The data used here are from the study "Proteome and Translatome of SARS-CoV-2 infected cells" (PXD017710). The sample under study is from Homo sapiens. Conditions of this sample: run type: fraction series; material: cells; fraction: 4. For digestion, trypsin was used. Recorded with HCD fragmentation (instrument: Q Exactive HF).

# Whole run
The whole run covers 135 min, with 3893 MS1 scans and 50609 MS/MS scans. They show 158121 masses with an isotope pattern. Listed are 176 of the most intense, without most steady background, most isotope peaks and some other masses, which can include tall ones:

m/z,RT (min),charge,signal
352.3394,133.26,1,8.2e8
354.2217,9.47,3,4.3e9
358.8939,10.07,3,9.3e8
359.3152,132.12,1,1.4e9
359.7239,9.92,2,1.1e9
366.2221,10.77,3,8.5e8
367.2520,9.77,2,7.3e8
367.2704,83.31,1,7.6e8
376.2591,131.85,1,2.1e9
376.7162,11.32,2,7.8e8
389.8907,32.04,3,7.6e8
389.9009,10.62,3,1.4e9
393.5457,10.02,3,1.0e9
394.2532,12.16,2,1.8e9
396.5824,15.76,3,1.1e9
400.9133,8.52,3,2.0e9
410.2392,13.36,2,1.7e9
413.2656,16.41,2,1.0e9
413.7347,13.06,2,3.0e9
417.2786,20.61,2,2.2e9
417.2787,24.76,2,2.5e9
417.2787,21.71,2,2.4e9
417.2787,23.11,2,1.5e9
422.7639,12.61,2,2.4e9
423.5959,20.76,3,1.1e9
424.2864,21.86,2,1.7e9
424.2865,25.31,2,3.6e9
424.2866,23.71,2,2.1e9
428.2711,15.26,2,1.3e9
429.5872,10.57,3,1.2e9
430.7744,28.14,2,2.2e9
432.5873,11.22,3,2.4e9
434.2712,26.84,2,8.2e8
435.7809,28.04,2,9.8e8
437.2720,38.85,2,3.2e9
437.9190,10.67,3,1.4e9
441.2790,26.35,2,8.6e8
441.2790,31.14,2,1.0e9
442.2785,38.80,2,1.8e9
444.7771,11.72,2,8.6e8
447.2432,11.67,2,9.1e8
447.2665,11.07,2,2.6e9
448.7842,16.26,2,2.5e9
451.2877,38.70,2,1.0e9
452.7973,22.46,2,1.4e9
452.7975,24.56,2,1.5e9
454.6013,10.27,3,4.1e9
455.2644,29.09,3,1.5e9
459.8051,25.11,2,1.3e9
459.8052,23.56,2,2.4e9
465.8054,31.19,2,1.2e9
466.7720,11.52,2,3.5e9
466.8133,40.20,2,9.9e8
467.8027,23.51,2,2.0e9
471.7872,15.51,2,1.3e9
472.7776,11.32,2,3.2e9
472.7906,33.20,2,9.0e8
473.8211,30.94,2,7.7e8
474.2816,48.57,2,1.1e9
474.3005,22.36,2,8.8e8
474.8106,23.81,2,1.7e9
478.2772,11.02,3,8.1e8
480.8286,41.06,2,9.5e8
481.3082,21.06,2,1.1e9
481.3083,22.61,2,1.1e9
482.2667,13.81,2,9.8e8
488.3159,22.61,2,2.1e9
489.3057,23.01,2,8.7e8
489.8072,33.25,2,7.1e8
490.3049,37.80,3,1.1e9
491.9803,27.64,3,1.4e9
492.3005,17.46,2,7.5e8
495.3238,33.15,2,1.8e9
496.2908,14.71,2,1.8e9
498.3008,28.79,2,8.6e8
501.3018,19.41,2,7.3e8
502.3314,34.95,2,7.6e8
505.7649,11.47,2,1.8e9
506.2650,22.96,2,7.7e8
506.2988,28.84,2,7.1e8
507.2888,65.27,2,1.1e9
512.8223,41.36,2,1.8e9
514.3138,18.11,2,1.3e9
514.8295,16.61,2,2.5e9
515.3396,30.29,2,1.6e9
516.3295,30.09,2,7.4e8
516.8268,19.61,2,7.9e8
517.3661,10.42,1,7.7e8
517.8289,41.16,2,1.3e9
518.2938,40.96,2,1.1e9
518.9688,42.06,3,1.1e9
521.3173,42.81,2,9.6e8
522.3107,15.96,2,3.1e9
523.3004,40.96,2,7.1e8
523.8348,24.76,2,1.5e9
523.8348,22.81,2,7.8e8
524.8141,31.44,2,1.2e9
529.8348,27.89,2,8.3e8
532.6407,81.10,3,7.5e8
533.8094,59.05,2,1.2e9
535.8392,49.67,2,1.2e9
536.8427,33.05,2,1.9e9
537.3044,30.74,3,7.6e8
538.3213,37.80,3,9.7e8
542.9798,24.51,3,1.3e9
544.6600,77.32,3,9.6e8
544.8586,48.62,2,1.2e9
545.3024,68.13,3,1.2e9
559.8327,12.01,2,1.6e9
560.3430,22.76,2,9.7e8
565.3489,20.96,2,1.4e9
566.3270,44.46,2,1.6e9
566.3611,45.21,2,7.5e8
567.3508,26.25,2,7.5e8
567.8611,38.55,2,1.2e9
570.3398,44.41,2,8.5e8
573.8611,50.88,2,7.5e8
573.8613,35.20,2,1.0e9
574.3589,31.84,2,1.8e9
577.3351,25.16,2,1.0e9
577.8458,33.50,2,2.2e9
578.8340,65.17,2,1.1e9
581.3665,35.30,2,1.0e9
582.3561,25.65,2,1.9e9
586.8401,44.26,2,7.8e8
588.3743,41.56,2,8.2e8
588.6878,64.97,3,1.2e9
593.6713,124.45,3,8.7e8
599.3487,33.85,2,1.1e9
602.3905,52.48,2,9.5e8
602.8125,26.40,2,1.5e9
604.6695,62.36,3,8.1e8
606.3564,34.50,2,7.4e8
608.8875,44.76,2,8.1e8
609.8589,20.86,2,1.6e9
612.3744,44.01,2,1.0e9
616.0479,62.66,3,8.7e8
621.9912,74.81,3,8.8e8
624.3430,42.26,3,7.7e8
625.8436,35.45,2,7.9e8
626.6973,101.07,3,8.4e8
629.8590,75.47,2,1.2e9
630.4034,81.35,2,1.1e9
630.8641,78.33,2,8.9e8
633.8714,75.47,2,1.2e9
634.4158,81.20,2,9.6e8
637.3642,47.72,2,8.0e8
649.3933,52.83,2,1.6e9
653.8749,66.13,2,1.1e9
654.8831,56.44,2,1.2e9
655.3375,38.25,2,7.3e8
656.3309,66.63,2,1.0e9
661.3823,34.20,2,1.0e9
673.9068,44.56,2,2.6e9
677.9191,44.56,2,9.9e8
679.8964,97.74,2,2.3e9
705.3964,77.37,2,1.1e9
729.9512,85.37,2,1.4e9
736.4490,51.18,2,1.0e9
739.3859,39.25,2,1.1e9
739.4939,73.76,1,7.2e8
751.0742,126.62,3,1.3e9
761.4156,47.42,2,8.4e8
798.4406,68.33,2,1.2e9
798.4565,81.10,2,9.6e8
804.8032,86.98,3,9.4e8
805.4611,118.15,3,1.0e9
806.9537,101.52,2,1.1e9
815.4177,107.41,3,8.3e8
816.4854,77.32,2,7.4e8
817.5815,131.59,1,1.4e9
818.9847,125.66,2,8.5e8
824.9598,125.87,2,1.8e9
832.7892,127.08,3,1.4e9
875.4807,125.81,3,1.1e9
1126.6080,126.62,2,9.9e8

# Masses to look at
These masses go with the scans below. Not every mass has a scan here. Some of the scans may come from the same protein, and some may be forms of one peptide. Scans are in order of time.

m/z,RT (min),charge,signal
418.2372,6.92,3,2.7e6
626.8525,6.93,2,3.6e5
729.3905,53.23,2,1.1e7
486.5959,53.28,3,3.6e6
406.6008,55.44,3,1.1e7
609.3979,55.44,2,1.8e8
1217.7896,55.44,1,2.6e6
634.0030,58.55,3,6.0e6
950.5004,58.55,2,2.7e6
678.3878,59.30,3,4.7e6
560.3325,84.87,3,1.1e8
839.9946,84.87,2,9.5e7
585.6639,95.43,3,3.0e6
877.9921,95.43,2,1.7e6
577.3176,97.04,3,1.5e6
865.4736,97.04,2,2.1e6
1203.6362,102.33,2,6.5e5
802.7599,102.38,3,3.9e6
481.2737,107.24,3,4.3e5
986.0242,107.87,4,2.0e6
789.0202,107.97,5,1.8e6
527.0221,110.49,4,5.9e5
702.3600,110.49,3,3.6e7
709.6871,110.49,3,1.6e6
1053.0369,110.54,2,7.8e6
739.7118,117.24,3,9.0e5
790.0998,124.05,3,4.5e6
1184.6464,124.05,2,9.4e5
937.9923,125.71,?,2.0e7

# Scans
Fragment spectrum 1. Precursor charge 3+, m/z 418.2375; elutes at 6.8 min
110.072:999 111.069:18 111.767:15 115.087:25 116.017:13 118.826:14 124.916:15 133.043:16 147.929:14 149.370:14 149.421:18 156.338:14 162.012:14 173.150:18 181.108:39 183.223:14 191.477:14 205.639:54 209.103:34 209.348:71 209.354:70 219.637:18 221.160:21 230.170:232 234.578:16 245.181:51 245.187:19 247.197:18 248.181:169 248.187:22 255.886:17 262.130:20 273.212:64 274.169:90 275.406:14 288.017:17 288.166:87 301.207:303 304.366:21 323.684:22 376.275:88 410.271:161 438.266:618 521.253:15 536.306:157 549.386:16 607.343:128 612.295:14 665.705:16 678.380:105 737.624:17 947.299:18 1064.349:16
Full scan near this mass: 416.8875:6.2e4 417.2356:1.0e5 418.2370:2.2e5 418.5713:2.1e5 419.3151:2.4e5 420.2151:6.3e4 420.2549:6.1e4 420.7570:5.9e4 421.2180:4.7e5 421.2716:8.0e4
Best match: (+229.16)-AHHAAC(+57.02)K(+229.16)
Conf.: 0.99
From: Protein kinase C and casein kinase substrate in neurons protein 2 (PACSIN2, Q9UNF0)
Fragment assignments: y1+ (376.275) | y2+ (536.306) | y3+ (607.343) | y4+ (678.380) | b1+ (301.207) | b2+ (438.266) | b2++ (219.637) | b3++ (288.166) | b4++ (323.684) | a1+ (273.212) | a2+ (410.271) | int(HA-CO) (181.108) | int(HA) (209.103) | immonium H (110.072) | immonium C(cam) (133.043) | intact tag (230.170)

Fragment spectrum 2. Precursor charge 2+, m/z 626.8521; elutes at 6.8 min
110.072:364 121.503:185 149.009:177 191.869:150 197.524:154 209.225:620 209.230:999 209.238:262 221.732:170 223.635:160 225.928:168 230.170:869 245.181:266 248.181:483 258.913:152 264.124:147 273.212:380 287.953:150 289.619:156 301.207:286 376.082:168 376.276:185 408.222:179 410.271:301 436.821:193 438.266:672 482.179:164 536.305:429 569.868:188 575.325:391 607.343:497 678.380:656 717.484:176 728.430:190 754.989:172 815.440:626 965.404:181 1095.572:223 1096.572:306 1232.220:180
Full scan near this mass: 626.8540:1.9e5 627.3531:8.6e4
Same neutral mass as scan 1, at another charge and at about the same time. The peaks in common include that scan's b1+, b2+, y1+, y2+, y3+ and y4+.
Best match: (+229.16)-AHHAAC(+57.02)K(+229.16)
Conf.: 0.99
From: Protein kinase C and casein kinase substrate in neurons protein 2 (PACSIN2, Q9UNF0)
Fragment assignments: y1+ (376.276) | y2+ (536.305) | y3+ (607.343) | y4+ (678.380) | y5+ (815.440) | y5++ (408.222) | b1+ (301.207) | b2+ (438.266) | b3+ (575.325) | a1+ (273.212) | a2+ (410.271) | immonium H (110.072) | intact tag (230.170)

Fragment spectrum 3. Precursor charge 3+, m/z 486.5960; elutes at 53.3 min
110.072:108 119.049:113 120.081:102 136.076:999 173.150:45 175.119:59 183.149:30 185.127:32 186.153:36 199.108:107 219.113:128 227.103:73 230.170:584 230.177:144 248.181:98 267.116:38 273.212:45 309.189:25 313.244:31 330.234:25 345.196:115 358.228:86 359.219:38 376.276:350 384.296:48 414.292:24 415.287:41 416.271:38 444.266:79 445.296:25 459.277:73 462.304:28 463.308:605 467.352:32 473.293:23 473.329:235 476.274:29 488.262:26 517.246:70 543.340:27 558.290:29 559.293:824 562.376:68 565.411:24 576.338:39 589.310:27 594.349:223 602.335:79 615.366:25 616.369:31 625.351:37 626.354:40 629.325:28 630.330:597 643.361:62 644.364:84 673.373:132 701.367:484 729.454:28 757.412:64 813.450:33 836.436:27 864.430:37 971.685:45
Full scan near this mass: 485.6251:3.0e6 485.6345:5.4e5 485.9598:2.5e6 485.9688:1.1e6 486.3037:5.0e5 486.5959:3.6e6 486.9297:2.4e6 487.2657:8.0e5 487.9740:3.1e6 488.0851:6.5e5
Best match: (+229.16)-DVDAAYMSK(+229.16)
Conf.: 0.99
From: Keratin, type II cytoskeletal 7 (KRT7, P08729) (or a close relative)
Fragment assignments: y1+ (376.276) | y2+ (463.308) | y3+ (594.349) | y4+ (757.412) | b1+ (345.196) | b2+ (444.266) | b3+ (559.293) | b4+ (630.330) | b5+ (701.367) | b6+ (864.430) | y2-H2O+ (445.296) | y3-H2O+ (576.338) | a2+ (416.271) | a4+ (602.335) | a5+ (673.373) | a6+ (836.436) | immonium Y (136.076) | intact tag (230.170)

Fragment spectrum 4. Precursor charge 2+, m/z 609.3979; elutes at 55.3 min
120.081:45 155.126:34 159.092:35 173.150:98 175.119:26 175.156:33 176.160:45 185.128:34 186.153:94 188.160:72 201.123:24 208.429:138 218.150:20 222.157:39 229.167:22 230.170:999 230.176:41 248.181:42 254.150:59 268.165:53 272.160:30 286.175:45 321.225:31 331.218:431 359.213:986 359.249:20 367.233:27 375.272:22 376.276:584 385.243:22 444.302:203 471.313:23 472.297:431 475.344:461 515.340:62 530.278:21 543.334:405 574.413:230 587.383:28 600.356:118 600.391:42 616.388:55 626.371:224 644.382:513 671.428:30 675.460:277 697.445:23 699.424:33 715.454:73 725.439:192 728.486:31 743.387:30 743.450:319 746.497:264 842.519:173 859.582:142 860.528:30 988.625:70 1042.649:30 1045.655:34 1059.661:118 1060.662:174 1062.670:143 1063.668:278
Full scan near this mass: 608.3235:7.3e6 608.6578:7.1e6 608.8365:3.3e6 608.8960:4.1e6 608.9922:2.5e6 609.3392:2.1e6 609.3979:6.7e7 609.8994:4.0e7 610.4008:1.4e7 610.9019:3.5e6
Best match: (+229.16)-EIATVVK(+229.16)
Conf.: 0.99
From: Aspartate aminotransferase, mitochondrial (GOT2, P00505)
Fragment assignments: y1+ (376.276) | y2+ (475.344) | y3+ (574.413) | y4+ (675.460) | y5+ (746.497) | y6+ (859.582) | b1+ (359.213) | b2+ (472.297) | b3+ (543.334) | b4+ (644.382) | b5+ (743.450) | b6+ (842.519) | y1-NH3+ (359.249) | y5-H2O+ (728.486) | b4-H2O+ (626.371) | b5-H2O+ (725.439) | a1+ (331.218) | a2+ (444.302) | a3+ (515.340) | a4+ (616.388) | a5+ (715.454) | precursor-H2O++ (600.391) | int(IA) (185.128) | int(TV) (201.123) | int(ATV-H2O) (254.150) | int(IAT-H2O) (268.165) | int(ATV) (272.160) | int(IAT) (286.175) | int(IATV) (385.243) | intact tag (230.170)

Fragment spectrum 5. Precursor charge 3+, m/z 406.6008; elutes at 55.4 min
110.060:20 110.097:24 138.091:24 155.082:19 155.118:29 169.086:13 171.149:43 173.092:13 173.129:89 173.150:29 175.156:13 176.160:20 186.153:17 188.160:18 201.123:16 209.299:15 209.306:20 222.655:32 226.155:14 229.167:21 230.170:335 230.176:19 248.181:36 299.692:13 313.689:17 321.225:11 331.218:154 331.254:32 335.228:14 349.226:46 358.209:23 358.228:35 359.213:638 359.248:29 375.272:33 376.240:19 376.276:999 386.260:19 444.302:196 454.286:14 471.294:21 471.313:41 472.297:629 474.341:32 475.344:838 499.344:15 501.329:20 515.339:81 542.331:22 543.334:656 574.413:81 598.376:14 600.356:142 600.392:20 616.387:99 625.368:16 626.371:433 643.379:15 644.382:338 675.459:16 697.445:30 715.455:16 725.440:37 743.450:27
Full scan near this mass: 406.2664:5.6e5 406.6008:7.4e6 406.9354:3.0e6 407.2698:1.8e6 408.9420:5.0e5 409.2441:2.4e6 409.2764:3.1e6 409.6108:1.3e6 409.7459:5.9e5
Same neutral mass as scan 4, at another charge and at about the same time. Shared peaks include that scan's b2+, b3+, b4+, b5+, y1+, y2+, y3+ and y4+.
Best match: (+229.16)-EIATVVK(+229.16)
Conf.: 0.99
From: Aspartate aminotransferase, mitochondrial (GOT2, P00505)
Fragment assignments: y1+ (376.276) | y2+ (475.344) | y3+ (574.413) | y4+ (675.459) | b1+ (359.213) | b2+ (472.297) | b3+ (543.334) | b4+ (644.382) | b5+ (743.450) | y1-NH3+ (359.248) | b2-H2O+ (454.286) | b4-H2O+ (626.371) | b5-H2O+ (725.440) | a1+ (331.218) | a2+ (444.302) | a3+ (515.339) | a4+ (616.387) | a5+ (715.455) | int(AT-H2O) (155.082) | int(AT) (173.092) | int(TV-CO) (173.129) | int(TV) (201.123) | intact tag (230.170)

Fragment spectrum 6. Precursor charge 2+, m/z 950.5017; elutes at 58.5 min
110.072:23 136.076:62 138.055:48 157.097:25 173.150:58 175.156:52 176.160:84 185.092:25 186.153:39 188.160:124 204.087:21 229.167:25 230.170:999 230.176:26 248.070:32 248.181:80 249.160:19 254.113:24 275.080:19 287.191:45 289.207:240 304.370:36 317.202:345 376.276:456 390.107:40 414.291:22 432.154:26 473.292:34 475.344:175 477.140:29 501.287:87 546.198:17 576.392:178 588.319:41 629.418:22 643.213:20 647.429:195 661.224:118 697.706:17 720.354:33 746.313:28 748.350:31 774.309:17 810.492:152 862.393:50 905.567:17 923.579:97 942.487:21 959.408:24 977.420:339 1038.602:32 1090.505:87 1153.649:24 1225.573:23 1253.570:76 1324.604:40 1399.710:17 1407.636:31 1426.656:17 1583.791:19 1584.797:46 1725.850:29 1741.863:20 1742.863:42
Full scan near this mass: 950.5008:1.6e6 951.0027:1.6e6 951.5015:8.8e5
Best match: (+229.16)-SPSSC(+57.02)NDLYATVK(+229.16)
Conf.: 0.99
From: Phosphoprotein associated with glycosphingolipid-enriched microdomains 1 (PAG1, Q9NWQ8)
Fragment assignments: y1+ (376.276) | y2+ (475.344) | y3+ (576.392) | y4+ (647.429) | y5+ (810.492) | y6+ (923.579) | y7+ (1038.602) | y10+ (1399.710) | y12+ (1583.791) | b1+ (317.202) | b3+ (501.287) | b4+ (588.319) | b5+ (748.350) | b6+ (862.393) | b7+ (977.420) | b8+ (1090.505) | b9+ (1253.570) | b10+ (1324.604) | y4-H2O+ (629.418) | y6-H2O+ (905.567) | b7-H2O+ (959.408) | b11-H2O+ (1407.636) | a1+ (289.207) | a3+ (473.292) | a5+ (720.354) | a9+ (1225.573) | int(PS-CO) (157.097) | int(PS) (185.092) | int(SC(+57.02)) (248.070) | int(C(+57.02)N) (275.080) | int(C(+57.02)ND) (390.107) | int(PSSC(+57.02)) (432.154) | int(SC(+57.02)ND) (477.140) | int(PSSC(+57.02)N) (546.198) | int(PSSC(+57.02)ND) (661.224) | immonium Y (136.076) | intact tag (230.170)

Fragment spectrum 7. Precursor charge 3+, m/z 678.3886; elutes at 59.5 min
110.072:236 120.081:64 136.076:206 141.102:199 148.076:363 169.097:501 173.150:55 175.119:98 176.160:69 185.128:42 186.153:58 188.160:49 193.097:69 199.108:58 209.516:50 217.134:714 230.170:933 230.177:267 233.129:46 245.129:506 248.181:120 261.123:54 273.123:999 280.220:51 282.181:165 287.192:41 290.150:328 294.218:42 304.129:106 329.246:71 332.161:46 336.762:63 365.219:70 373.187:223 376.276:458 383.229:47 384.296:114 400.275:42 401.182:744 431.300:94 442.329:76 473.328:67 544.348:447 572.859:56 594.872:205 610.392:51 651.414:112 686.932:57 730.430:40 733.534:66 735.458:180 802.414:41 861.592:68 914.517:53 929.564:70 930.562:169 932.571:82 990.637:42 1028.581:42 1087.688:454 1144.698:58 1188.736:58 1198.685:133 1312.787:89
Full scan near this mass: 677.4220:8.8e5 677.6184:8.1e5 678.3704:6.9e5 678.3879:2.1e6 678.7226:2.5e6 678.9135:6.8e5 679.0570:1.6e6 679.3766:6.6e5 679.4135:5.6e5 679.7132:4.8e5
Best match: no confident match

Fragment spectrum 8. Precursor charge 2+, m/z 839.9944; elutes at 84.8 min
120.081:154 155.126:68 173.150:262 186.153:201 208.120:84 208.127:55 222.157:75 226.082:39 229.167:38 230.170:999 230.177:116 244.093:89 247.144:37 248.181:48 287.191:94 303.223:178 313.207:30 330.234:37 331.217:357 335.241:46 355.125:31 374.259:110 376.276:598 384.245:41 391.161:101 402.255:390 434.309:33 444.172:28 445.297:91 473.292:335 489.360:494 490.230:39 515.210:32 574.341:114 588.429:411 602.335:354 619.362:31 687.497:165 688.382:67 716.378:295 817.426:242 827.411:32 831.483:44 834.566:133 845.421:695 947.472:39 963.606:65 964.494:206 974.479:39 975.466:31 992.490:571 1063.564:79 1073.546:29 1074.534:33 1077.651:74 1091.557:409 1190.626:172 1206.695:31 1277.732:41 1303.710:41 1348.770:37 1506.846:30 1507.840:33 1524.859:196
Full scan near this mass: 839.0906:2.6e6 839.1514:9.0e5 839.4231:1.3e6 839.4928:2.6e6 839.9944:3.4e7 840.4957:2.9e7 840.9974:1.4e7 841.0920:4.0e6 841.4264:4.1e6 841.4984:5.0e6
Best match: (+229.16)-TAAENEFVVLK(+229.16)
Conf.: 0.99
From: Keratin, type II cytoskeletal 7 (KRT7, P08729) (or a close relative)
Fragment assignments: y1+ (376.276) | y2+ (489.360) | y3+ (588.429) | y4+ (687.497) | y5+ (834.566) | y6+ (963.606) | y7+ (1077.651) | y8+ (1206.695) | y9+ (1277.732) | y10+ (1348.770) | b1+ (331.217) | b2+ (402.255) | b3+ (473.292) | b4+ (602.335) | b5+ (716.378) | b6+ (845.421) | b7+ (992.490) | b8+ (1091.557) | b9+ (1190.626) | b10+ (1303.710) | b2-H2O+ (384.245) | b6-H2O+ (827.411) | b7-H2O+ (974.479) | b7-NH3+ (975.466) | b8-H2O+ (1073.546) | b8-NH3+ (1074.534) | a1+ (303.223) | a2+ (374.259) | a3+ (445.297) | a4+ (574.341) | a5+ (688.382) | a6+ (817.426) | a7+ (964.494) | a8+ (1063.564) | precursor-NH3++ (831.483) | int(EN-H2O) (226.082) | int(EN) (244.093) | int(FV) (247.144) | int(NEF) (391.161) | int(AENE) (444.172) | int(NEFV) (490.230) | immonium F (120.081) | intact tag (230.170)

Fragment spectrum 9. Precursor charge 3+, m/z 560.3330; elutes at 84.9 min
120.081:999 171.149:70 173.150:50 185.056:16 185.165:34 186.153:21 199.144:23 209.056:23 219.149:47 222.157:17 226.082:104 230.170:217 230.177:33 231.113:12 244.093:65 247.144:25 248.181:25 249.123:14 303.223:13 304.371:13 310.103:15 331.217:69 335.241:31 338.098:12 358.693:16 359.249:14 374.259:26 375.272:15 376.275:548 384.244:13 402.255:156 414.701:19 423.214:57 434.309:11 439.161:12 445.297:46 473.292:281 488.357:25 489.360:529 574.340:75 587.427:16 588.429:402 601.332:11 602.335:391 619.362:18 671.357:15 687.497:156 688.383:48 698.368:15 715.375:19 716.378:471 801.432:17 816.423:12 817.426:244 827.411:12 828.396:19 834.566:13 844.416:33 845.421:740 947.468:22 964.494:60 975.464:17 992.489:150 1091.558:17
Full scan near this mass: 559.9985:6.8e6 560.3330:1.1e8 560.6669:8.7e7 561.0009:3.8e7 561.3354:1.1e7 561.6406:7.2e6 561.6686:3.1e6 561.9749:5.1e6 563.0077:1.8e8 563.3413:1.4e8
Same neutral mass as scan 8, at another charge and at about the same time. Shared peaks include scan 8's b6+, b7+, b8+, y1+, y2+, y3+, y4+ and y5+.
Best match: (+229.16)-TAAENEFVVLK(+229.16)
Conf.: 0.98
From: Keratin, type II cytoskeletal 7 (KRT7, P08729) (or a close relative)
Fragment assignments: y1+ (376.275) | y2+ (489.360) | y3+ (588.429) | y4+ (687.497) | y5+ (834.566) | b1+ (331.217) | b2+ (402.255) | b3+ (473.292) | b4+ (602.335) | b5+ (716.378) | b6+ (845.421) | b7+ (992.489) | b8+ (1091.558) | y1-NH3+ (359.249) | b2-H2O+ (384.244) | b5-H2O+ (698.368) | b6-H2O+ (827.411) | b6-NH3+ (828.396) | b7-NH3+ (975.464) | a1+ (303.223) | a2+ (374.259) | a3+ (445.297) | a4+ (574.340) | a5+ (688.383) | a6+ (817.426) | a7+ (964.494) | int(VV-CO) (171.149) | int(VV) (199.144) | int(FV-CO) (219.149) | int(EN-H2O) (226.082) | int(EN) (244.093) | int(FV) (247.144) | immonium F (120.081) | intact tag (230.170)

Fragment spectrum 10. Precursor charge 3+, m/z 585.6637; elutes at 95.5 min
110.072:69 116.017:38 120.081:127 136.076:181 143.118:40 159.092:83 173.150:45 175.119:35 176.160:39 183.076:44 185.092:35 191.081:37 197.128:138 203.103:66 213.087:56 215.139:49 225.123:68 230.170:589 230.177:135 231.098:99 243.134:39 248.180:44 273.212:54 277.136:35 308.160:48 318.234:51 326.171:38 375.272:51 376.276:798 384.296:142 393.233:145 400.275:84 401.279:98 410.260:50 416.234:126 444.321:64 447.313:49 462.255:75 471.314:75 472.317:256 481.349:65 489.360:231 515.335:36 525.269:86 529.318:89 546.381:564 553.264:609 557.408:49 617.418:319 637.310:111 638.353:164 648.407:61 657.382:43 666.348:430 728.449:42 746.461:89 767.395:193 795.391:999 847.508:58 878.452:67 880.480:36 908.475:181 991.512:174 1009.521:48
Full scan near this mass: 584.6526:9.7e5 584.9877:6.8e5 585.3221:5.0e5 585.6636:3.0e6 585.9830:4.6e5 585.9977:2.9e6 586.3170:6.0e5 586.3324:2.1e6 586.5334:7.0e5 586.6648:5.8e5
Best match: (+229.16)-YC(+57.02)LELTEAGLK(+229.16)
Conf.: 0.99
From: GSK3B-interacting protein (GSKIP, Q9P0R6)
Fragment assignments: y1+ (376.276) | y2+ (489.360) | y3+ (546.381) | y4+ (617.418) | y5+ (746.461) | y6+ (847.508) | b1+ (393.233) | b2+ (553.264) | b3+ (666.348) | b4+ (795.391) | b5+ (908.475) | b6+ (1009.521) | y5-H2O+ (728.449) | b6-H2O+ (991.512) | a2+ (525.269) | a3+ (638.353) | a4+ (767.395) | a5+ (880.480) | int(LT-H2O) (197.128) | int(TE-CO) (203.103) | int(TE-H2O) (213.087) | int(LT) (215.139) | int(LE-H2O) (225.123) | int(TE) (231.098) | int(LE) (243.134) | immonium Y (136.076) | intact tag (230.170)

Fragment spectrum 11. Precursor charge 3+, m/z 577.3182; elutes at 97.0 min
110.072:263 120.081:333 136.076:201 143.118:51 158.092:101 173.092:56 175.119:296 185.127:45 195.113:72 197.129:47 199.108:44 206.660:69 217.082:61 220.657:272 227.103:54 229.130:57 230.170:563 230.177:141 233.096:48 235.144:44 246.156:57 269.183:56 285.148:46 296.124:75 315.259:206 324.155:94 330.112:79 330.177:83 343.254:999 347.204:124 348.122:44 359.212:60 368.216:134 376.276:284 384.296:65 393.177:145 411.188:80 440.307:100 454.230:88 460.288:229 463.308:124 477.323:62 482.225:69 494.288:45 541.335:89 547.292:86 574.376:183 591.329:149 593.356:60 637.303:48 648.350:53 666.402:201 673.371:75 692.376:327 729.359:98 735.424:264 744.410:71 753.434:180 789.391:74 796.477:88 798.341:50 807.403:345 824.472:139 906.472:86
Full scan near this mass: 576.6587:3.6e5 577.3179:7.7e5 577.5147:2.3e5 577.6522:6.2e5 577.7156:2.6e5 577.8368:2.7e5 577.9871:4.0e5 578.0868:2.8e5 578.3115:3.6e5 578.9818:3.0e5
Best match: (+229.16)-IPPESAVDTMLTAR
Conf.: 0.99
From: Phosphoprotein associated with glycosphingolipid-enriched microdomains 1 (PAG1, Q9NWQ8)
Fragment assignments: y1+ (175.119) | y2+ (246.156) | y3+ (347.204) | y4+ (460.288) | y5+ (591.329) | y6+ (692.376) | y7+ (807.403) | y8+ (906.472) | b1+ (343.254) | b2+ (440.307) | b4+ (666.402) | b5+ (753.434) | b6+ (824.472) | y1-NH3+ (158.092) | y2-NH3+ (229.130) | y3-NH3+ (330.177) | y7-H2O+ (789.391) | y12-NH3++ (637.303) | b5-H2O+ (735.424) | a1+ (315.259) | a6+ (796.477) | int(TA) (173.092) | int(PP) (195.113) | int(PE-CO) (199.108) | int(ES) (217.082) | int(PE) (227.103) | int(TM) (233.096) | int(PPE) (324.155) | int(DTM-H2O) (330.112) | int(DTM) (348.122) | int(PPES) (411.188) | int(PPESA) (482.225) | intact tag (230.170)

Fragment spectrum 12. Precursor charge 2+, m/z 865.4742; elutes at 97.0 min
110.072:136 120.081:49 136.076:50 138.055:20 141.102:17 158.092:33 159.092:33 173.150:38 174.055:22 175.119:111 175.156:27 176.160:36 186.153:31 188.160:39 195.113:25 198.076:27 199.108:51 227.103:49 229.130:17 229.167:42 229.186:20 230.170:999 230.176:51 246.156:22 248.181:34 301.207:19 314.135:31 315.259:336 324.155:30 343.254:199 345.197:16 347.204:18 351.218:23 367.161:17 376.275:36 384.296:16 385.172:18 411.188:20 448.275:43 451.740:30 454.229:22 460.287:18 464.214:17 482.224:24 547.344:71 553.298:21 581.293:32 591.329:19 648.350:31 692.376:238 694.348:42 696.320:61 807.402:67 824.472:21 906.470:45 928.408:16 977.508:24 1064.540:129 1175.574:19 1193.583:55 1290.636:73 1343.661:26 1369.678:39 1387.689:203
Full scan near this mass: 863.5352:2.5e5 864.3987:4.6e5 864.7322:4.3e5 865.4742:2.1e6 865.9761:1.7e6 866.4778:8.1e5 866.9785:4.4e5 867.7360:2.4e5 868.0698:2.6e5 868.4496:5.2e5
The same neutral mass as scan 11, in a different charge state and at about the same time. The peaks in common include scan 11's y1+, y2+, y3+, y4+, y5+, y6+, y7+ and y8+.
Best match: (+229.16)-IPPESAVDTMLTAR
Conf.: 0.99
From: Phosphoprotein associated with glycosphingolipid-enriched microdomains 1 (PAG1, Q9NWQ8)
Fragment assignments: y1+ (175.119) | y2+ (246.156) | y3+ (347.204) | y4+ (460.287) | y5+ (591.329) | y6+ (692.376) | y7+ (807.402) | y8+ (906.470) | y9+ (977.508) | y10+ (1064.540) | y11+ (1193.583) | y12+ (1290.636) | y13+ (1387.689) | y13++ (694.348) | b1+ (343.254) | b6+ (824.472) | y1-NH3+ (158.092) | y2-NH3+ (229.130) | y11-H2O+ (1175.574) | y13-H2O+ (1369.678) | a1+ (315.259) | int(PP) (195.113) | int(PE-CO) (199.108) | int(PE) (227.103) | int(PES) (314.135) | int(PPE) (324.155) | int(PESA) (385.172) | int(PPES) (411.188) | int(PPESA) (482.224) | int(PPESAV) (581.293) | intact tag (230.170)

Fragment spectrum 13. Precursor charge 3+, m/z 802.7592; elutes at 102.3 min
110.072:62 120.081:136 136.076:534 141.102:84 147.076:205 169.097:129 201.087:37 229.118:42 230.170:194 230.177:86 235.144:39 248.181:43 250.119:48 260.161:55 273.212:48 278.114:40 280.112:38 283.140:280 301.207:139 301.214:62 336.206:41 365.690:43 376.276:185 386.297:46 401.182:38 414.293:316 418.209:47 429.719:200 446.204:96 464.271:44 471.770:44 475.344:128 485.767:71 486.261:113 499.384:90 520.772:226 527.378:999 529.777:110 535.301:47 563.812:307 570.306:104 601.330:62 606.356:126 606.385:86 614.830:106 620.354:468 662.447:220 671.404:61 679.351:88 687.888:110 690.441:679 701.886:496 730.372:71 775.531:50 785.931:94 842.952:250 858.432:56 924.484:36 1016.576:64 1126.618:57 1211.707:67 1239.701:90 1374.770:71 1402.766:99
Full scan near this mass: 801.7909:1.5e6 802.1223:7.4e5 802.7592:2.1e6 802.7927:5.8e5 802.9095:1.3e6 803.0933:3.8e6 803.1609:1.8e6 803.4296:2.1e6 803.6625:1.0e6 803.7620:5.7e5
Best match: (+229.16)-GRLDNGQVGLYPANYVEAIQ
Conf.: 0.99
From: Protein kinase C and casein kinase substrate in neurons protein 2 (PACSIN2, Q9UNF0)
Fragment assignments: y1+ (147.076) | y2+ (260.161) | b4+ (671.404) | b4++ (336.206) | b7++ (485.767) | b8++ (535.301) | b9+ (1126.618) | b9++ (563.812) | b10+ (1239.701) | b10++ (620.354) | b11+ (1402.766) | b11++ (701.886) | b13++ (785.931) | b14++ (842.952) | b15++ (924.484) | a10+ (1211.707) | a11+ (1374.770) | int(PAN) (283.140) | int(YPAN) (446.204) | immonium Y (136.076) | intact tag (230.170)
Probably co-isolated: (+229.16)-AYHEQLSVAEITNAC(+57.02)FEPANQMVK(+229.16) (4+, m/z 802.91): y1+ (376.276) | b2+ (464.271) | y2+ (475.344) | b3+ (601.330) | y3+ (606.385) | b4+ (730.372) | b5+ (858.432) | y7+ (1016.576)

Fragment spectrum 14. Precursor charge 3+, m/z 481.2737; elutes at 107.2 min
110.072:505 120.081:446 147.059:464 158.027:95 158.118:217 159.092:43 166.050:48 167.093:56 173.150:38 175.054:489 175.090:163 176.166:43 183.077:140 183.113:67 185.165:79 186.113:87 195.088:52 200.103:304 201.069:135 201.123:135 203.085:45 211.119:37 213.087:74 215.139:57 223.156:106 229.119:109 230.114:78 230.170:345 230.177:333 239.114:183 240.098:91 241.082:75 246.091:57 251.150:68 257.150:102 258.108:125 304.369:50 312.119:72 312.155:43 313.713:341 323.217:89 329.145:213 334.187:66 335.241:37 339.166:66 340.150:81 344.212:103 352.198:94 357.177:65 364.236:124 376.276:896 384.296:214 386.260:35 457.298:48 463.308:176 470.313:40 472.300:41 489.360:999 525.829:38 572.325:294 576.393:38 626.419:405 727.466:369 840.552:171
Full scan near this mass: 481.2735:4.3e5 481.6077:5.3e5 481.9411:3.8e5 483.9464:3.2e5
Best match: unknown

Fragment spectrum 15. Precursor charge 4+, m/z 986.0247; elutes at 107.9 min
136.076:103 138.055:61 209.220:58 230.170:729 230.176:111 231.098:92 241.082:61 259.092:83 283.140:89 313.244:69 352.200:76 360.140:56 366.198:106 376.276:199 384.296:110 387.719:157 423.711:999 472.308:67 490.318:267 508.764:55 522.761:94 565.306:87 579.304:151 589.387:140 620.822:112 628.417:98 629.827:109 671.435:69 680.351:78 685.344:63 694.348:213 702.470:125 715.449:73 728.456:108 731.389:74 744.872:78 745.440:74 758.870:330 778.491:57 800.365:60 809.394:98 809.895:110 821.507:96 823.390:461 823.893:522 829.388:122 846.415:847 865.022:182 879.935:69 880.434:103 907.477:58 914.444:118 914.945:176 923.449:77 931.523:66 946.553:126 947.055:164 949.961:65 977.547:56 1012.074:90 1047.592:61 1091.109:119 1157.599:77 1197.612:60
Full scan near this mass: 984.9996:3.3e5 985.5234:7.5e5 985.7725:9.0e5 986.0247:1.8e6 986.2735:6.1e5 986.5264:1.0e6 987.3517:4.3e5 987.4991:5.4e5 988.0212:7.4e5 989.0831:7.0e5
Best match: (+229.16)-SREEDPTLTEEEISAMYSSVNK(+229.16)PGQLVNK(+229.16) as its M+2 isotope
Conf.: 0.99
From: Phosphoprotein associated with glycosphingolipid-enriched microdomains 1 (PAG1, Q9NWQ8)
Fragment assignments: y1+ (376.276) | y2+ (490.318) | y3+ (589.387) | y4+ (702.470) | y8++ (671.435) | y9++ (728.456) | y11++ (821.507) | y12++ (865.022) | y13++ (946.553) | y14++ (1012.074) | y15++ (1047.592) | y16++ (1091.109) | b4+ (731.389) | b4++ (366.198) | b5+ (846.415) | b5++ (423.711) | b7++ (522.761) | b8+ (1157.599) | b8++ (579.304) | b9++ (629.827) | b10++ (694.348) | b11++ (758.870) | b12++ (823.390) | b13++ (879.935) | b14++ (923.449) | y2-H2O+ (472.308) | b5-NH3+ (829.388) | b9-H2O++ (620.822) | b10-H2O++ (685.344) | b14-H2O++ (914.444) | b15-H2O++ (949.961) | int(TE) (231.098) | int(EE-H2O) (241.082) | int(EE) (259.092) | int(PGQ) (283.140) | int(TEE) (360.140) | immonium Y (136.076) | intact tag (230.170) | b12++ M+1 (823.893) | b13++ M+1 (880.434) | b14-H2O++ M+1 (914.945) | y13++ M+1 (947.055)

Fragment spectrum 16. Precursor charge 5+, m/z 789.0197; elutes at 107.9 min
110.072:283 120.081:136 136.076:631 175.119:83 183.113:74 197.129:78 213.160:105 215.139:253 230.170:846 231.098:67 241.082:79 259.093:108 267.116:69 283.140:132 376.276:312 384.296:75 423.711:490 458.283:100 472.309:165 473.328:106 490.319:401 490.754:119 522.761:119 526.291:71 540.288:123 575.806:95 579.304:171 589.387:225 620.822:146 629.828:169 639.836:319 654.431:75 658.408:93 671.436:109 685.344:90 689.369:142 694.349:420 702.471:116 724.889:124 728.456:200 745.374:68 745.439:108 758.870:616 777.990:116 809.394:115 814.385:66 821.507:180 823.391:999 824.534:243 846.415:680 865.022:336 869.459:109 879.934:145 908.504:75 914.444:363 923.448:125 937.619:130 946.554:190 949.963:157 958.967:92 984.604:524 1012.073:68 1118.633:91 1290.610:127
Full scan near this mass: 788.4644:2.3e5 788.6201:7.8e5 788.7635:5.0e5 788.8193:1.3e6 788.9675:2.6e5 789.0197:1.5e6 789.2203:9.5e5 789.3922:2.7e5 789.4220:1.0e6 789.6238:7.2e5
Best match: (+229.16)-SREEDPTLTEEEISAMYSSVNK(+229.16)PGQLVNK(+229.16) as its M+2 isotope
Conf.: 0.99
From: Phosphoprotein associated with glycosphingolipid-enriched microdomains 1 (PAG1, Q9NWQ8)
Fragment assignments: y1+ (376.276) | y2+ (490.319) | y3+ (589.387) | y4+ (702.471) | y7+ (984.604) | y8++ (671.436) | y9++ (728.456) | y10++ (777.990) | y11++ (821.507) | y12++ (865.022) | y13++ (946.554) | y14++ (1012.073) | b5+ (846.415) | b5++ (423.711) | b7++ (522.761) | b8++ (579.304) | b9++ (629.828) | b10++ (694.349) | b11++ (758.870) | b12++ (823.391) | b13++ (879.934) | b14++ (923.448) | b15++ (958.967) | y2-H2O+ (472.309) | b9-H2O++ (620.822) | b10-H2O++ (685.344) | b12-H2O++ (814.385) | b14-H2O++ (914.444) | b15-H2O++ (949.963) | b21-H2O++ (1290.610) | int(TL-H2O) (197.129) | int(LV) (213.160) | int(TL) (215.139) | int(TE) (231.098) | int(EE-H2O) (241.082) | int(EE) (259.093) | int(PGQ) (283.140) | int(SVNK(+229.16)) (658.408) | immonium Y (136.076) | intact tag (230.170)

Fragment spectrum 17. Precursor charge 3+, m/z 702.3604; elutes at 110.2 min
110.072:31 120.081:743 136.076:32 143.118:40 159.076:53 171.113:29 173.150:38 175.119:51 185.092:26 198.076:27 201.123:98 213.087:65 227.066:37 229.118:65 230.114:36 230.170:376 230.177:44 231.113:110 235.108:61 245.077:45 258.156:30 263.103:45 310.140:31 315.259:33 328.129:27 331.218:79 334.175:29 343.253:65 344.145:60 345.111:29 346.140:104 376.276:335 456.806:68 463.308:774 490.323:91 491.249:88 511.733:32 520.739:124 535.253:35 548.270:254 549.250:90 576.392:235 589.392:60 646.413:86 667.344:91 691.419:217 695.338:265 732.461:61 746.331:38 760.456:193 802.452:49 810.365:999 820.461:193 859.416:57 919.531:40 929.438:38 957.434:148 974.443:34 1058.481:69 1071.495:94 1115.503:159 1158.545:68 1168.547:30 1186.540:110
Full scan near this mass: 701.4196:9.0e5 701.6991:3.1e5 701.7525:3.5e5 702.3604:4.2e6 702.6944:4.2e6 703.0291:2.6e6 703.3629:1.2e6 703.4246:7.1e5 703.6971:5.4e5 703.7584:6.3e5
Best match: (+229.16)-TC(+57.02)GFDFTGAVEDISK(+229.16)
Conf.: 0.99
From: Aspartate aminotransferase, mitochondrial (GOT2, P00505)
Fragment assignments: y1+ (376.276) | y2+ (463.308) | y3+ (576.392) | y4+ (691.419) | y5+ (820.461) | y6+ (919.531) | b1+ (331.218) | b2+ (491.249) | b3+ (548.270) | b4+ (695.338) | b5+ (810.365) | b6+ (957.434) | b7+ (1058.481) | b8+ (1115.503) | b9+ (1186.540) | y5-H2O+ (802.452) | a4+ (667.344) | a6+ (929.438) | a9+ (1158.545) | int(AV-CO) (143.118) | int(TG) (159.076) | int(AV) (171.113) | int(IS) (201.123) | int(ED-H2O) (227.066) | int(VE) (229.118) | int(TGA) (230.114) | int(FD-CO) (235.108) | int(ED) (245.077) | int(FD) (263.103) | int(VED) (344.145) | immonium F (120.081) | intact tag (230.170)

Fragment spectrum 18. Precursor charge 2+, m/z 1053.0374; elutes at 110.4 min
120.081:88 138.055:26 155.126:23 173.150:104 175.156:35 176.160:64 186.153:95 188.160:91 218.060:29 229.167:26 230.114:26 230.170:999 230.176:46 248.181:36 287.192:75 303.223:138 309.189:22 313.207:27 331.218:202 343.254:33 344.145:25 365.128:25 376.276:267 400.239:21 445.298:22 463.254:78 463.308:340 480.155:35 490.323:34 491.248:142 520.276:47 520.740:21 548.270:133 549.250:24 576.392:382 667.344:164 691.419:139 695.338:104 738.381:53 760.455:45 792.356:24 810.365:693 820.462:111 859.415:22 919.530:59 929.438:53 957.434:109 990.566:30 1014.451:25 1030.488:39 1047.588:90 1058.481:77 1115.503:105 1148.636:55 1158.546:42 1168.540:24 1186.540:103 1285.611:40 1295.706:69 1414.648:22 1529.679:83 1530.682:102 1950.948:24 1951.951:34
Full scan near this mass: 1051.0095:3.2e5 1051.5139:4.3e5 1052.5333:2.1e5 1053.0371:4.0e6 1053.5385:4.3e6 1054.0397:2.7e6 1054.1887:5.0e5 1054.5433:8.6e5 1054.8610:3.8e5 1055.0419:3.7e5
Same neutral mass as scan 17, at another charge and at about the same time. Recurring here: scan 17's b8+, b9+, y1+, y2+, y3+, y4+, y5+ and y6+.
Best match: (+229.16)-TC(+57.02)GFDFTGAVEDISK(+229.16)
Conf.: 0.99
From: Aspartate aminotransferase, mitochondrial (GOT2, P00505)
Fragment assignments: y1+ (376.276) | y2+ (463.308) | y3+ (576.392) | y4+ (691.419) | y5+ (820.462) | y6+ (919.530) | y7+ (990.566) | y8+ (1047.588) | y9+ (1148.636) | y10+ (1295.706) | b1+ (331.218) | b2+ (491.248) | b3+ (548.270) | b4+ (695.338) | b5+ (810.365) | b6+ (957.434) | b7+ (1058.481) | b8+ (1115.503) | b9+ (1186.540) | b10+ (1285.611) | b11+ (1414.648) | b12+ (1529.679) | y2-H2O+ (445.298) | b5-H2O+ (792.356) | b9-H2O+ (1168.540) | a1+ (303.223) | a2+ (463.254) | a3+ (520.276) | a4+ (667.344) | a6+ (929.438) | a7+ (1030.488) | a9+ (1158.546) | int(C(+57.02)G) (218.060) | int(TGA) (230.114) | int(VED) (344.145) | int(C(+57.02)GF) (365.128) | int(C(+57.02)GFD) (480.155) | immonium F (120.081) | intact tag (230.170) | b12+ M+1 (1530.682)

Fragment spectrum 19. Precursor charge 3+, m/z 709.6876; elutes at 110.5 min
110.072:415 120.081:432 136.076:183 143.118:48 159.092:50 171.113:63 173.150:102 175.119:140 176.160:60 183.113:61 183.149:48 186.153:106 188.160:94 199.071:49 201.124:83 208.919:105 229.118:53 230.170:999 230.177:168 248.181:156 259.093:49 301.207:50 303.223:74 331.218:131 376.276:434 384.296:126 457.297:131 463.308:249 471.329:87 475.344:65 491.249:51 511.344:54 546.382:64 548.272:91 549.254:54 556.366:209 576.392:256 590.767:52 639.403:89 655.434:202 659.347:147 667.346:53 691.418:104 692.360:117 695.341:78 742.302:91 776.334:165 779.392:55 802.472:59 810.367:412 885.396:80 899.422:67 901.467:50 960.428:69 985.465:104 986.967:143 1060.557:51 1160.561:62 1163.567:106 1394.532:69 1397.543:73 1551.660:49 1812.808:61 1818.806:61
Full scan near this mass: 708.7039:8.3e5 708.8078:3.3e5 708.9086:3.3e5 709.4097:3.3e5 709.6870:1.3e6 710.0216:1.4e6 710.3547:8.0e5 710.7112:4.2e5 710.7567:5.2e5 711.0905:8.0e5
Compared with scan 18, the neutral mass is about 21.98 Da heavier. Shared peaks include that scan's b2+, b3+, b4+, b5+, y1+, y2+, y3+ and y4+. Moved by the same mass: scan 18's b12+ to 1551.660.
Best match: (+229.16)-TC(+57.02)GFDFTGAVEDISK(+229.16) with a sodium ion in place of a proton (+21.982 Da); the site is not settled
Conf.: 0.90
From: Aspartate aminotransferase, mitochondrial (GOT2, P00505)
Fragment assignments: y1+ (376.276) | y2+ (463.308) | y3+ (576.392) | y4+ (691.418) | y10++ (659.347) | b1+ (331.218) | b2+ (491.249) | b3+ (548.272) | b4+ (695.341) | b5+ (810.367) | b12+ (1551.660) | a1+ (303.223) | a4+ (667.346) | immonium F (120.081) | intact tag (230.170)

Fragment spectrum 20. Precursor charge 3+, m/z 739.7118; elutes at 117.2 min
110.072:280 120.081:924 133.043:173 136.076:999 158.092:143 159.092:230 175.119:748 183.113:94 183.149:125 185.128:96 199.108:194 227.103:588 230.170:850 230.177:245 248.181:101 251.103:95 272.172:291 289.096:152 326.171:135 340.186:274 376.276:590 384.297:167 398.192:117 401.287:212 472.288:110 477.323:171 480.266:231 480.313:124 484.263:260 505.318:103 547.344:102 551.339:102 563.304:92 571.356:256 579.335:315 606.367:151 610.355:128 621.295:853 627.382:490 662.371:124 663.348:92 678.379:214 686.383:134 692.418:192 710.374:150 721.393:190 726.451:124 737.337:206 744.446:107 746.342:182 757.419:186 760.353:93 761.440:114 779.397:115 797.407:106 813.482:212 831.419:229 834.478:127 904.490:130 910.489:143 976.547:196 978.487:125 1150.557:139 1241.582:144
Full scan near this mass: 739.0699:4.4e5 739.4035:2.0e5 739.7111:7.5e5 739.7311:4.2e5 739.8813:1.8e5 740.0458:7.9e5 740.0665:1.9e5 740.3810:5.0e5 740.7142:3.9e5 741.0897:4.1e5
Best match: (+229.16)-ERFEGFMDYSVPEILR
Conf.: 0.90
From: ATP-dependent RNA helicase DHX29 (DHX29, Q7Z478)
Fragment assignments: y1+ (175.119) | y3+ (401.287) | y5+ (627.382) | y6+ (726.451) | y7+ (813.482) | y8+ (976.547) | b8+ (1241.582) | b8++ (621.295) | b10++ (746.342) | y1-NH3+ (158.092) | y5-NH3+ (610.355) | y8-NH3++ (480.266) | b5-NH3+ (831.419) | b6-NH3+ (978.487) | b10-H2O++ (737.337) | int(PE-CO) (199.108) | int(PE) (227.103) | int(YS) (251.103) | int(VPE) (326.171) | int(PEI) (340.186) | immonium F (120.081) | immonium Y (136.076) | intact tag (230.170)

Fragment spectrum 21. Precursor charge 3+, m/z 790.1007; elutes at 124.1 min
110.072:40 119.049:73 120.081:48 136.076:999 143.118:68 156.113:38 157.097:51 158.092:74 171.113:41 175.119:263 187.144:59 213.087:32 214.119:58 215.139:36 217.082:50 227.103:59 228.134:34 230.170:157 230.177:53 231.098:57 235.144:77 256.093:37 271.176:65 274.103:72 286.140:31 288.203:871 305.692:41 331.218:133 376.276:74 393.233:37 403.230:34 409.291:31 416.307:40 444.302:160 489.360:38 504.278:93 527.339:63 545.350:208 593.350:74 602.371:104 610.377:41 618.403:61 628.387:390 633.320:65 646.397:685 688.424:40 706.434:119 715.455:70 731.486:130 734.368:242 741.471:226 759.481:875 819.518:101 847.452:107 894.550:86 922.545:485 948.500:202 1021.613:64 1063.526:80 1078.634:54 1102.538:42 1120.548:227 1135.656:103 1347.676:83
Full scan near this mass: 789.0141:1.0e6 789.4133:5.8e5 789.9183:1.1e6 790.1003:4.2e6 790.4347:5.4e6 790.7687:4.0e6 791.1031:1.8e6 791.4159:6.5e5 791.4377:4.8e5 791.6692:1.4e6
Best match: (+229.16)-TITTLYVGGLGDTITETDLR
Conf.: 0.99
From: Pre-mRNA-splicing factor RBM22 (RBM22, Q9NW64)
Fragment assignments: y1+ (175.119) | y2+ (288.203) | y3+ (403.230) | y4+ (504.278) | y5+ (633.320) | y6+ (734.368) | y7+ (847.452) | y8+ (948.500) | y9+ (1063.526) | y10+ (1120.548) | y13+ (1347.676) | b1+ (331.218) | b2+ (444.302) | b3+ (545.350) | b4+ (646.397) | b5+ (759.481) | b6+ (922.545) | b7+ (1021.613) | b8+ (1078.634) | b9+ (1135.656) | y1-NH3+ (158.092) | y2-NH3+ (271.176) | y10-H2O+ (1102.538) | b3-H2O+ (527.339) | b4-H2O+ (628.387) | b5-H2O+ (741.471) | a2+ (416.307) | a4+ (618.403) | a5+ (731.486) | a6+ (894.550) | int(GL-CO) (143.118) | int(VG) (157.097) | int(GL) (171.113) | int(IT-CO) (187.144) | int(TE-H2O) (213.087) | int(VGG) (214.119) | int(IT) (215.139) | int(DT) (217.082) | int(GGL) (228.134) | int(TE) (231.098) | int(GDT-H2O) (256.093) | int(GDT) (274.103) | int(LGD) (286.140) | immonium Y (136.076) | intact tag (230.170)

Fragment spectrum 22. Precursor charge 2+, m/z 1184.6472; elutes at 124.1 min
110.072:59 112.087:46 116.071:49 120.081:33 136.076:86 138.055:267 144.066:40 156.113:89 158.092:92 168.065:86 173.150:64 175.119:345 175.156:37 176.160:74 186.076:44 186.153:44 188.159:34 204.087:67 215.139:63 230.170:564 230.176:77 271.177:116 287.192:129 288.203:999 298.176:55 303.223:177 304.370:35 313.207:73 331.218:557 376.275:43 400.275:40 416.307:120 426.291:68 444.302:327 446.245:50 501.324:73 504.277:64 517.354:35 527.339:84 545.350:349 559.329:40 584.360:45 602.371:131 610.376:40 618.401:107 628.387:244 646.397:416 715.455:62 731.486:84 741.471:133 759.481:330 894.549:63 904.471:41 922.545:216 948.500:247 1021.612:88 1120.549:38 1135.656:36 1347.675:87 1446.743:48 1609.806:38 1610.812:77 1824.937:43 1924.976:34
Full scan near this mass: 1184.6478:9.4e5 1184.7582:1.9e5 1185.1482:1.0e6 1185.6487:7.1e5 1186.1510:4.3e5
The same neutral mass as scan 21, in a different charge state and at about the same time. Shared peaks include scan 21's b7+, b9+, y1+, y2+, y4+, y8+, y10+ and y13+.
Best match: (+229.16)-TITTLYVGGLGDTITETDLR
Conf.: 0.99
From: Pre-mRNA-splicing factor RBM22 (RBM22, Q9NW64)
Fragment assignments: y1+ (175.119) | y2+ (288.203) | y4+ (504.277) | y8+ (948.500) | y10+ (1120.549) | y13+ (1347.675) | y14+ (1446.743) | y15+ (1609.806) | y18+ (1924.976) | b1+ (331.218) | b2+ (444.302) | b3+ (545.350) | b4+ (646.397) | b5+ (759.481) | b6+ (922.545) | b7+ (1021.612) | b9+ (1135.656) | y1-NH3+ (158.092) | y2-NH3+ (271.177) | b2-H2O+ (426.291) | b3-H2O+ (527.339) | b4-H2O+ (628.387) | b5-H2O+ (741.471) | a1+ (303.223) | a2+ (416.307) | a3+ (517.354) | a4+ (618.401) | a5+ (731.486) | a6+ (894.549) | int(IT) (215.139) | immonium R-NH3 (112.087) | immonium Y (136.076) | intact tag (230.170)

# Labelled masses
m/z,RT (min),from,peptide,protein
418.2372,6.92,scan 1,(+229.16)-AHHAAC(+57.02)K(+229.16),PACSIN2
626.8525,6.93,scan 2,(+229.16)-AHHAAC(+57.02)K(+229.16),PACSIN2
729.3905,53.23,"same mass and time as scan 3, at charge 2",(+229.16)-DVDAAYMSK(+229.16),KRT7 (or a close relative)
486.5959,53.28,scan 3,(+229.16)-DVDAAYMSK(+229.16),KRT7 (or a close relative)
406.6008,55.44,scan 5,(+229.16)-EIATVVK(+229.16),GOT2
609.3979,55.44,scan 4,(+229.16)-EIATVVK(+229.16),GOT2
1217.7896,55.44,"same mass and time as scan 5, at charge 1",(+229.16)-EIATVVK(+229.16),GOT2
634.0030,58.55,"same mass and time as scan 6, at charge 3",(+229.16)-SPSSC(+57.02)NDLYATVK(+229.16),PAG1
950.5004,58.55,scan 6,(+229.16)-SPSSC(+57.02)NDLYATVK(+229.16),PAG1
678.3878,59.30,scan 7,no label,-
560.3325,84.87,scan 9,(+229.16)-TAAENEFVVLK(+229.16),KRT7 (or a close relative)
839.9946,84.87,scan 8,(+229.16)-TAAENEFVVLK(+229.16),KRT7 (or a close relative)
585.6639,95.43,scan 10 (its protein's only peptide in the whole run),(+229.16)-YC(+57.02)LELTEAGLK(+229.16),GSKIP (rests on one peptide)
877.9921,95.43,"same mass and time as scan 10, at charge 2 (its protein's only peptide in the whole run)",(+229.16)-YC(+57.02)LELTEAGLK(+229.16),GSKIP (rests on one peptide)
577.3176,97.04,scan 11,(+229.16)-IPPESAVDTMLTAR,PAG1
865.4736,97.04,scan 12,(+229.16)-IPPESAVDTMLTAR,PAG1
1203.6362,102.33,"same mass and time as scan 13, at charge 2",(+229.16)-GRLDNGQVGLYPANYVEAIQ,PACSIN2
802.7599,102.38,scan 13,(+229.16)-GRLDNGQVGLYPANYVEAIQ,PACSIN2
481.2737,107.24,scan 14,no label,-
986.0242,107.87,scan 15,(+229.16)-SREEDPTLTEEEISAMYSSVNK(+229.16)PGQLVNK(+229.16) as its M+2 isotope,PAG1
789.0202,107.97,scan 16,(+229.16)-SREEDPTLTEEEISAMYSSVNK(+229.16)PGQLVNK(+229.16) as its M+2 isotope,PAG1
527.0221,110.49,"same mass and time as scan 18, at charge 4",(+229.16)-TC(+57.02)GFDFTGAVEDISK(+229.16),GOT2
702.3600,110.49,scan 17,(+229.16)-TC(+57.02)GFDFTGAVEDISK(+229.16),GOT2
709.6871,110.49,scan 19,(+229.16)-TC(+57.02)GFDFTGAVEDISK(+229.16) with a sodium ion in place of a proton (+21.982 Da); the site is not settled,GOT2
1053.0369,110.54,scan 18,(+229.16)-TC(+57.02)GFDFTGAVEDISK(+229.16),GOT2
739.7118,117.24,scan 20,(+229.16)-ERFEGFMDYSVPEILR,DHX29
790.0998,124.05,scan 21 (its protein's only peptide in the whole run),(+229.16)-TITTLYVGGLGDTITETDLR,RBM22 (rests on one peptide)
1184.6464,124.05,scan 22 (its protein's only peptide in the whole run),(+229.16)-TITTLYVGGLGDTITETDLR,RBM22 (rests on one peptide)
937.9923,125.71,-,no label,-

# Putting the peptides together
- Scans 1, 2 and 13: 2 peptides of Protein kinase C and casein kinase substrate in neurons protein 2 (PACSIN2, Q9UNF0). These scans cover residues 158-164 and 467-486 of its 486 residues.
- Scans 3, 8 and 9: 2 peptides of Keratin, type II cytoskeletal 7 (KRT7, P08729). These scans cover residues 188-198 and 200-208 of its 469 residues. 1 of the peptides could also come from a close relative.
- Scans 4, 5, 17, 18 and 19: 2 peptides of Aspartate aminotransferase, mitochondrial (GOT2, P00505). These scans cover residues 186-200 and 228-234 of its 430 residues.
- Scans 6, 11, 12, 15 and 16: 3 peptides of Phosphoprotein associated with glycosphingolipid-enriched microdomains 1 (PAG1, Q9NWQ8). These scans cover residues 136-149, 301-329 and 351-363 of its 432 residues.